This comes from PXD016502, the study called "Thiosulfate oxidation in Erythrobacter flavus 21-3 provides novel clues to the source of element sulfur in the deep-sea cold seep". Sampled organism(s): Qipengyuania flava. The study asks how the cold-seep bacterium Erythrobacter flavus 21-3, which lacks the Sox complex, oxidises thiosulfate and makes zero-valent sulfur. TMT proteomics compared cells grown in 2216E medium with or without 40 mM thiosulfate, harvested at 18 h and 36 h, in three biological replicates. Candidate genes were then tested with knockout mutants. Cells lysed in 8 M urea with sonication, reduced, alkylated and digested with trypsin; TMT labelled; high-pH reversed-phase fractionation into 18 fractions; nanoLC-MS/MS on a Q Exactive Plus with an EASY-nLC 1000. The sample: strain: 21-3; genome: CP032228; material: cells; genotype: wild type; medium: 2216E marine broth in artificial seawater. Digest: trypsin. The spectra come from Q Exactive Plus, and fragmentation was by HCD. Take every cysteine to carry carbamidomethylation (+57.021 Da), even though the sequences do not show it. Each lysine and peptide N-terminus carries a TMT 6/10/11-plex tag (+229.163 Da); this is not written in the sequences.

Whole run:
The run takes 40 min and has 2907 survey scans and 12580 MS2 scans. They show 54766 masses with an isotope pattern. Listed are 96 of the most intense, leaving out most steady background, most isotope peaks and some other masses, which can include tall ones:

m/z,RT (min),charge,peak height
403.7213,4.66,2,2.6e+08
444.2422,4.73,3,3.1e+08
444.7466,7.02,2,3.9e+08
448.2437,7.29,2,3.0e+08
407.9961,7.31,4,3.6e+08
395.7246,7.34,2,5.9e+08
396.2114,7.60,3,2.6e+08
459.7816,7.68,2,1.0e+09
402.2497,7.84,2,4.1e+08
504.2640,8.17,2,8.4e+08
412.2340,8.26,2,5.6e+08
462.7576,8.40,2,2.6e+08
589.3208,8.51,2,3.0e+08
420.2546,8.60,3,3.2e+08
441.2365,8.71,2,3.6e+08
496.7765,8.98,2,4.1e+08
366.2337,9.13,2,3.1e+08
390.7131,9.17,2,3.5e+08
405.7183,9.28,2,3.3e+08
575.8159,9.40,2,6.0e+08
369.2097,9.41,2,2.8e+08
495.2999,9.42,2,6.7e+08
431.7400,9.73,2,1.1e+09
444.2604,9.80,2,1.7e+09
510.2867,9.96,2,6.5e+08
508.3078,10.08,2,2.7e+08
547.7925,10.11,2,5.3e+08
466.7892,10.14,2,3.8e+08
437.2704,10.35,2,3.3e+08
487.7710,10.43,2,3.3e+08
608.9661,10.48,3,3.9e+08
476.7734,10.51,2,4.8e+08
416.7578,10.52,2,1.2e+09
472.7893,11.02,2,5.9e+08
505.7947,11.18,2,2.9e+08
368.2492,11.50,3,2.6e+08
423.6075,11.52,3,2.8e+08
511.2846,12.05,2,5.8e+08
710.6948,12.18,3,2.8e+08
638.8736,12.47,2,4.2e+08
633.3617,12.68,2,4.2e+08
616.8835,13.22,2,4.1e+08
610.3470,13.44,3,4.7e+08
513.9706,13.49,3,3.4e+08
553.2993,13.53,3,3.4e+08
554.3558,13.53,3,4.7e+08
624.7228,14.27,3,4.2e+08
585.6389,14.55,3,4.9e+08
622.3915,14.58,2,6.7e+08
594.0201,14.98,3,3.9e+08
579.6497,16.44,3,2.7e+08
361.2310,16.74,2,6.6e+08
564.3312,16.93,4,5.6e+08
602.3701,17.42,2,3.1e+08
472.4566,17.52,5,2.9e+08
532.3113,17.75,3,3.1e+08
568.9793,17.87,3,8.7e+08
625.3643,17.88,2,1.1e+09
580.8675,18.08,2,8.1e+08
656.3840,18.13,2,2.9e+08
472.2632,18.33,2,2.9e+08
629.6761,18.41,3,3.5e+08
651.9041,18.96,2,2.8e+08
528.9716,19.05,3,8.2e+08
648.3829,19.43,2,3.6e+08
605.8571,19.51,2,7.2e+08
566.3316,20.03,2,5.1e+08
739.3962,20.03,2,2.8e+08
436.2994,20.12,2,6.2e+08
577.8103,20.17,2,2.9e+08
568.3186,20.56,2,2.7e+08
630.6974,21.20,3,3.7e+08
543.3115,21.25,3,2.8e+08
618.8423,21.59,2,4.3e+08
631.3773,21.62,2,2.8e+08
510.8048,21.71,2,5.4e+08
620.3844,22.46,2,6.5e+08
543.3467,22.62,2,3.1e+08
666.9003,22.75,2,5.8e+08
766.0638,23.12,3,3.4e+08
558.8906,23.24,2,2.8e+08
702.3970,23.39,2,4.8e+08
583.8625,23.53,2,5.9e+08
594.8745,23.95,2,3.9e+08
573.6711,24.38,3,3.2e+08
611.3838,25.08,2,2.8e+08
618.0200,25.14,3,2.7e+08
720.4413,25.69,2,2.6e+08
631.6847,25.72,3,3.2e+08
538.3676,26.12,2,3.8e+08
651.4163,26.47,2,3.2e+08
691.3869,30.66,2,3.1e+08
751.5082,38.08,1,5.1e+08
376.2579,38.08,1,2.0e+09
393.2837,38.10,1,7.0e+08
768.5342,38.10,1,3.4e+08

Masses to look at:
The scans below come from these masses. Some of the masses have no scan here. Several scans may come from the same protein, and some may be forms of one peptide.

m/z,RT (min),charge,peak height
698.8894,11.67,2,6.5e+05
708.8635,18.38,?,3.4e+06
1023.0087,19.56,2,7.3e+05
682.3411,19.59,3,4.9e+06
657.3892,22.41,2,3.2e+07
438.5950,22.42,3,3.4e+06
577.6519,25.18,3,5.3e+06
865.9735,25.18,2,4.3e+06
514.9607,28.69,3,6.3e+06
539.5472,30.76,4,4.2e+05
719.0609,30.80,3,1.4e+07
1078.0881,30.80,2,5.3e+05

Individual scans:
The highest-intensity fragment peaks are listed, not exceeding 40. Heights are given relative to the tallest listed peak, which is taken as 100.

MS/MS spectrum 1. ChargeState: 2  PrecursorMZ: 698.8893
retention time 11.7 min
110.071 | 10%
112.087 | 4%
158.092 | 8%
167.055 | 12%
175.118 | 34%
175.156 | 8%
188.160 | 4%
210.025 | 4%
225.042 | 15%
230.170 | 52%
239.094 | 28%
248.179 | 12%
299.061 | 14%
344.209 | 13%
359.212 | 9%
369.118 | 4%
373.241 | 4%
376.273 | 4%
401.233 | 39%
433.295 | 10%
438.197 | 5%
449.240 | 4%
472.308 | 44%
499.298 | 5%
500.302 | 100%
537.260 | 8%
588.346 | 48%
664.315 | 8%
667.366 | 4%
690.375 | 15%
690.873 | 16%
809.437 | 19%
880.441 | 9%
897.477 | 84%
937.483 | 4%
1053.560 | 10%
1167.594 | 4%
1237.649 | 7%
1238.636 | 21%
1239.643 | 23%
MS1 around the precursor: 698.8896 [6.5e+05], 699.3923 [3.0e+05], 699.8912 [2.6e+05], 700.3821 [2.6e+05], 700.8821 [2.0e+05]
Best candidate: NGVPPDQVSVR [0.99]
Source protein: Insulinase family protein (D0Y83_13350, A0A5P6NDT5, Qipengyuania flava)
What each peak is:
m/z 500.302: b3
m/z 897.477: y8
m/z 230.170: intact tag
m/z 588.346: y5
m/z 472.308: a3
m/z 401.233: b2
m/z 175.118: y1
m/z 809.437: b6
m/z 690.873: prec-NH3²⁺ iso1
m/z 690.375: prec-NH3²⁺
m/z 344.209: b1
m/z 1053.560: y10
m/z 880.441: y8-NH3
m/z 158.092: y1-NH3
m/z 438.197: int PPDQ
m/z 937.483: b7
m/z 112.087: immonium R-NH3
m/z 449.240: y8²⁺
m/z 373.241: a2

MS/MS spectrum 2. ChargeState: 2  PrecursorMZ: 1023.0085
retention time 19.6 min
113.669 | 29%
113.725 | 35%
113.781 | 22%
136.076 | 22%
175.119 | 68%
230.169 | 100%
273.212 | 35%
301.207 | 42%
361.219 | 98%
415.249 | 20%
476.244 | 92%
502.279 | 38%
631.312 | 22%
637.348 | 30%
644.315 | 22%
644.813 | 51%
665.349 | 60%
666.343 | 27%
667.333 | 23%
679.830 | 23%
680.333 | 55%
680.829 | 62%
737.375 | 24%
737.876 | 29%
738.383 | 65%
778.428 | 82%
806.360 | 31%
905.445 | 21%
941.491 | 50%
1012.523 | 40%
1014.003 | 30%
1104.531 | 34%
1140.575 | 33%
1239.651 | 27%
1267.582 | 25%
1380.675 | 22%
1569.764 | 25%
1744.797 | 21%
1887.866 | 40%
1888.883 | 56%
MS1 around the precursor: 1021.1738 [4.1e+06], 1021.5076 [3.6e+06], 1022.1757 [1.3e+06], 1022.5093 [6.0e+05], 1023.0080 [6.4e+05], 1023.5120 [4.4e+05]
Best candidate: AGGSYLYAQVSQDDVSR [0.99]
Source protein: Insulinase family protein (D0Y83_13350, A0A5P6NDT5, Qipengyuania flava)
What each peak is:
m/z 230.169: intact tag
m/z 361.219: y3
m/z 476.244: y4
m/z 778.428: b6
m/z 175.119: y1
m/z 665.349: b5
m/z 941.491: b7
m/z 301.207: b1
m/z 1012.523: b8
m/z 502.279: b4
m/z 273.212: a1
m/z 1104.531: y10
m/z 1140.575: b9
m/z 806.360: y7
m/z 637.348: a5
m/z 1014.003: prec-H2O²⁺
m/z 1239.651: b10
m/z 1569.764: b13
m/z 1267.582: y11
m/z 1380.675: y12
m/z 136.076: immonium Y
m/z 1744.797: y16
m/z 415.249: b3

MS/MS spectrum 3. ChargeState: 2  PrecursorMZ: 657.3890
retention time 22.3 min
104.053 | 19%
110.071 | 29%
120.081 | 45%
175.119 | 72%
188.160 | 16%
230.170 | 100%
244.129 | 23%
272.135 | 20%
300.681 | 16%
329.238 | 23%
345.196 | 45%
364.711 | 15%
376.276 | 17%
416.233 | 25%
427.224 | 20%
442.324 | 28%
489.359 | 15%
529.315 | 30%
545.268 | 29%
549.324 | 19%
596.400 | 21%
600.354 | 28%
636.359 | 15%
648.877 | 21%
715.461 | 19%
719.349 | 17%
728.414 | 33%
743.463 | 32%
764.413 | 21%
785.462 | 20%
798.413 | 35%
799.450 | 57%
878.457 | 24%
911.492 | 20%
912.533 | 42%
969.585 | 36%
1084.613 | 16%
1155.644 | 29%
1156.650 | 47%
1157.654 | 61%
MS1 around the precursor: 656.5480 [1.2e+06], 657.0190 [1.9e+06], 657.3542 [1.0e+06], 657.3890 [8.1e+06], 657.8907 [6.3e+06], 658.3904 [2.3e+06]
Best candidate: DALAQALINR [0.99]
Source protein: Insulinase family protein (D0Y83_13350, A0A5P6NDT5, Qipengyuania flava)
What each peak is:
m/z 230.170: intact tag
m/z 175.119: y1
m/z 799.450: b6
m/z 345.196: b1
m/z 912.533: b7
m/z 969.585: y9
m/z 728.414: b5
m/z 529.315: b3
m/z 600.354: b4
m/z 416.233: b2
m/z 648.877: prec-NH3²⁺
m/z 785.462: y7
m/z 272.135: y2-NH3

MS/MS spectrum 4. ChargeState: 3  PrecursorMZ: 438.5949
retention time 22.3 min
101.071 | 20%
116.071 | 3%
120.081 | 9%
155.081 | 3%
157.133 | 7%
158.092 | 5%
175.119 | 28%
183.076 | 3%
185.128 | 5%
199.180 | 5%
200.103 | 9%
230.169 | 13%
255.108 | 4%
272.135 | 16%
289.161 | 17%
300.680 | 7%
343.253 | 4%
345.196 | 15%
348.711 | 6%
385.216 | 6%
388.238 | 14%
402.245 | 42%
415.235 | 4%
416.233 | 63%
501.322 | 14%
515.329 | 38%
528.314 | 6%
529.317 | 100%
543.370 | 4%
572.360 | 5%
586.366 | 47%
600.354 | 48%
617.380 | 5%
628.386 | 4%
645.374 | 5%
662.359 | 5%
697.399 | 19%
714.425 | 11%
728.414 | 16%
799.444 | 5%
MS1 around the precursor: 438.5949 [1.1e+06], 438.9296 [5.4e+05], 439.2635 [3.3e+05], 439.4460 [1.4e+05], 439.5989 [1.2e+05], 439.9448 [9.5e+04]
Same neutral mass as scan 3, in a different charge state and at about the same time. Shared peaks include that scan's b1, b2, b3, b4, b5, b6 and y1.
Best candidate: DALAQALINR [0.99]
Source protein: Insulinase family protein (D0Y83_13350, A0A5P6NDT5, Qipengyuania flava)
What each peak is:
m/z 529.317: b3
m/z 416.233: b2
m/z 600.354: b4
m/z 586.366: y5
m/z 402.245: y3
m/z 515.329: y4
m/z 175.119: y1
m/z 101.071: immonium Q
m/z 697.399: y6-NH3
m/z 289.161: y2
m/z 272.135: y2-NH3
m/z 728.414: b5
m/z 345.196: b1
m/z 501.322: a3
m/z 388.238: a2
m/z 230.169: intact tag
m/z 714.425: y6
m/z 200.103: int AQ
m/z 157.133: int AL-CO
m/z 385.216: y3-NH3
m/z 799.444: b6
m/z 158.092: y1-NH3
m/z 185.128: int AL
m/z 572.360: a4

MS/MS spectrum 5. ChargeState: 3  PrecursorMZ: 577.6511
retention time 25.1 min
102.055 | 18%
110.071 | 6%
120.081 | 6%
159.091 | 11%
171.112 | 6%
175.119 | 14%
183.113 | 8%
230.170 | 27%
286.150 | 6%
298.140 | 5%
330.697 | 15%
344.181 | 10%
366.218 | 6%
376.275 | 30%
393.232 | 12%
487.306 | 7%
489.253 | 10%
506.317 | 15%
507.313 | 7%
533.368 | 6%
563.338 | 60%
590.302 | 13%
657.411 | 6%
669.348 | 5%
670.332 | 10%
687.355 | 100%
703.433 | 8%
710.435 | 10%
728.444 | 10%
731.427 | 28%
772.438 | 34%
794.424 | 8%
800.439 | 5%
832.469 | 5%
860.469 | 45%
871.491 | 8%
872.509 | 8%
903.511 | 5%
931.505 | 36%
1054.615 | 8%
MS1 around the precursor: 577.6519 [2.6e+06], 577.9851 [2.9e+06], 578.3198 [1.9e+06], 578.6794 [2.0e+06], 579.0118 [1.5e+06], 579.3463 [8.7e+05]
Best candidate: YLGPAEAIPTWQR [0.99]
Source protein: Insulinase family protein (D0Y83_13350, A0A5P6NDT5, Qipengyuania flava)
What each peak is:
m/z 687.355: y5
m/z 563.338: b3
m/z 860.469: b6
m/z 931.505: b7
m/z 731.427: b5
m/z 230.170: intact tag
m/z 102.055: immonium E
m/z 506.317: b2
m/z 175.119: y1
m/z 590.302: y4
m/z 393.232: b1
m/z 159.091: immonium W
m/z 344.181: y5²⁺
m/z 489.253: y3
m/z 670.332: y5-NH3
m/z 703.433: a5
m/z 286.150: y2-NH3
m/z 171.112: int LG
m/z 800.439: y6
m/z 832.469: a6
m/z 669.348: y5-H2O
m/z 903.511: a7
m/z 298.140: int PAE

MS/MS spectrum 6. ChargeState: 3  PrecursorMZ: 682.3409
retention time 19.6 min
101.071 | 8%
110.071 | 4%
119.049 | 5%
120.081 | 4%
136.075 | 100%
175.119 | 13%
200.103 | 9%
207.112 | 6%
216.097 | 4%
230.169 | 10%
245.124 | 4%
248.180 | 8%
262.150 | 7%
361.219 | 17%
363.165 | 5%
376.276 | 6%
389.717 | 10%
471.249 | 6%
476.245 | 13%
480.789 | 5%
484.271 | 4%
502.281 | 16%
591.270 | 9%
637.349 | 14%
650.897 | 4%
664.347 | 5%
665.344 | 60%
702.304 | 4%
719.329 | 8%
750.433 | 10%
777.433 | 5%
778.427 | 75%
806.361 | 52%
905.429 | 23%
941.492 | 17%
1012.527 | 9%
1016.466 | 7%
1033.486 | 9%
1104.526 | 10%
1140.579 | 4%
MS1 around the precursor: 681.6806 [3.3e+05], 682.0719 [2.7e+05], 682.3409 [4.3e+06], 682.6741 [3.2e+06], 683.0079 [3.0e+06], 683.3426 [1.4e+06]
Same neutral mass as scan 2, at another charge and at about the same time. Recurring here: scan 2's b7, b8, b9, y1, y3, y4, y7 and y10.
Best candidate: AGGSYLYAQVSQDDVSR [0.99]
Source protein: Insulinase family protein (D0Y83_13350, A0A5P6NDT5, Qipengyuania flava)
What each peak is:
m/z 136.075: immonium Y
m/z 778.427: b6
m/z 665.344: b5
m/z 806.361: y7
m/z 905.429: y8
m/z 941.492: b7
m/z 361.219: y3
m/z 502.281: b4
m/z 637.349: a5
m/z 175.119: y1
m/z 476.245: y4
m/z 750.433: a6
m/z 230.169: intact tag
m/z 1104.526: y10
m/z 1012.527: b8
m/z 200.103: int AQ
m/z 591.270: y5
m/z 1033.486: y9
m/z 719.329: y6
m/z 101.071: immonium Q
m/z 1016.466: y9-NH3
m/z 262.150: y2
m/z 363.165: int YAQ
m/z 484.271: b4-H2O
m/z 702.304: y6-NH3
m/z 216.097: int SQ
m/z 1140.579: b9
m/z 245.124: y2-NH3

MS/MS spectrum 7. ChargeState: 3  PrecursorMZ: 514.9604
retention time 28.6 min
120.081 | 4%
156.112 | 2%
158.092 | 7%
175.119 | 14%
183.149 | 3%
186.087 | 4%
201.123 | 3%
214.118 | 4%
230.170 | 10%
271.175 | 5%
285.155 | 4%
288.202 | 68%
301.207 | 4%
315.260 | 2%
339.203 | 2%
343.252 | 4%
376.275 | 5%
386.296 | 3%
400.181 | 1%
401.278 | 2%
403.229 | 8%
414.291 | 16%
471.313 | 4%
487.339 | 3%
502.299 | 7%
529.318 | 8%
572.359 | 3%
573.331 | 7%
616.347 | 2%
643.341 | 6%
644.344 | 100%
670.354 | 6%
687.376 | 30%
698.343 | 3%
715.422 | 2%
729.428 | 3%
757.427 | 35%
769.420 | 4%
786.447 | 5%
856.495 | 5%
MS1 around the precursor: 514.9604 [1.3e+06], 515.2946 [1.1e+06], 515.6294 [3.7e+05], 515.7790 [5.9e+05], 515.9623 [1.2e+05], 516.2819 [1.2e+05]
Best candidate: LADDIVNAVDIR [0.99]
Source protein: Insulinase family protein (D0Y83_13350, A0A5P6NDT5, Qipengyuania flava)
What each peak is:
m/z 644.344: b4
m/z 288.202: y2
m/z 757.427: b5
m/z 687.376: y6
m/z 414.291: b2
m/z 175.119: y1
m/z 230.170: intact tag
m/z 403.229: y3
m/z 529.318: b3
m/z 502.299: y4
m/z 158.092: y1-NH3
m/z 573.331: y5
m/z 670.354: y6-NH3
m/z 271.175: y2-NH3
m/z 786.447: y7
m/z 856.495: b6
m/z 214.118: int VN
m/z 343.252: b1
m/z 285.155: int VNA
m/z 769.420: y7-NH3
m/z 186.087: int NA
m/z 386.296: a2
m/z 729.428: a5
m/z 315.260: a1
m/z 616.347: a4
m/z 400.181: int NAVD

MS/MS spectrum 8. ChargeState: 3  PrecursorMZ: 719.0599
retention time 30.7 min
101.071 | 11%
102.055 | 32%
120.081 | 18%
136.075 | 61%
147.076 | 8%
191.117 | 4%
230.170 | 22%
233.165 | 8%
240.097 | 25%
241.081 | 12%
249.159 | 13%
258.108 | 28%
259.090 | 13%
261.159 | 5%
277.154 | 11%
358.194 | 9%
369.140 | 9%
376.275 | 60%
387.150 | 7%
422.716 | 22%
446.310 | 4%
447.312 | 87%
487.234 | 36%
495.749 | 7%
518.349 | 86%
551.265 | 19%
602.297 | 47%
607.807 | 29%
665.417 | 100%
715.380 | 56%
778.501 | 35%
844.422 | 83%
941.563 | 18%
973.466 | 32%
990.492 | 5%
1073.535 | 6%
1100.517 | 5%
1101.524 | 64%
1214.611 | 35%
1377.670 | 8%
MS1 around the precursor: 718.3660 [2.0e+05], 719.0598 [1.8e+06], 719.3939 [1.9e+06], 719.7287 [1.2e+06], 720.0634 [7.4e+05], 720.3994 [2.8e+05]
Best candidate: EQDLEEQLYLFAAK [0.99]
Source protein: Insulinase family protein (D0Y83_13350, A0A5P6NDT5, Qipengyuania flava)
What each peak is:
m/z 665.417: y4
m/z 447.312: y2
m/z 518.349: y3
m/z 844.422: b5
m/z 1101.524: b7
m/z 136.075: immonium Y
m/z 376.275: y1
m/z 715.380: b4
m/z 602.297: b3
m/z 778.501: y5
m/z 1214.611: b8
m/z 102.055: immonium E
m/z 973.466: b6
m/z 258.108: int EQ
m/z 240.097: int EQ-H2O
m/z 230.170: intact tag
m/z 941.563: y6
m/z 120.081: immonium F
m/z 249.159: int LY-CO
m/z 259.090: int EE
m/z 241.081: int EE-H2O
m/z 101.071: immonium Q
m/z 277.154: int LY
m/z 369.140: int EEQ-H2O
m/z 1377.670: b9
m/z 233.165: int LF-CO
m/z 387.150: int EEQ
m/z 1073.535: a7
m/z 261.159: int LF

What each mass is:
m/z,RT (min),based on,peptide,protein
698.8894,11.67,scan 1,NGVPPDQVSVR,Insulinase family protein (A0A5P6NDT5)
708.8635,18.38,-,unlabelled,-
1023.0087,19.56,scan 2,AGGSYLYAQVSQDDVSR,Insulinase family protein (A0A5P6NDT5)
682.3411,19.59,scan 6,AGGSYLYAQVSQDDVSR,Insulinase family protein (A0A5P6NDT5)
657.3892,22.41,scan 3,DALAQALINR,Insulinase family protein (A0A5P6NDT5)
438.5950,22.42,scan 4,DALAQALINR,Insulinase family protein (A0A5P6NDT5)
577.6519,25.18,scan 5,YLGPAEAIPTWQR,Insulinase family protein (A0A5P6NDT5)
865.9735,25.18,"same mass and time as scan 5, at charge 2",YLGPAEAIPTWQR,Insulinase family protein (A0A5P6NDT5)
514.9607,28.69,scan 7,LADDIVNAVDIR,Insulinase family protein (A0A5P6NDT5)
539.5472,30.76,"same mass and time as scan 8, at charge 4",EQDLEEQLYLFAAK,Insulinase family protein (A0A5P6NDT5)
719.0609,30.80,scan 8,EQDLEEQLYLFAAK,Insulinase family protein (A0A5P6NDT5)
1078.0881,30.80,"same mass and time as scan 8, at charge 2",EQDLEEQLYLFAAK,Insulinase family protein (A0A5P6NDT5)

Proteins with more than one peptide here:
- Scans 1, 2, 3, 4, 5, 6, 7 and 8: 6 peptides of Insulinase family protein (D0Y83_13350, A0A5P6NDT5, Qipengyuania flava). These scans cover residues 75-85, 116-128, 339-348, 356-372, 438-449 and 642-655 of its 973 residues.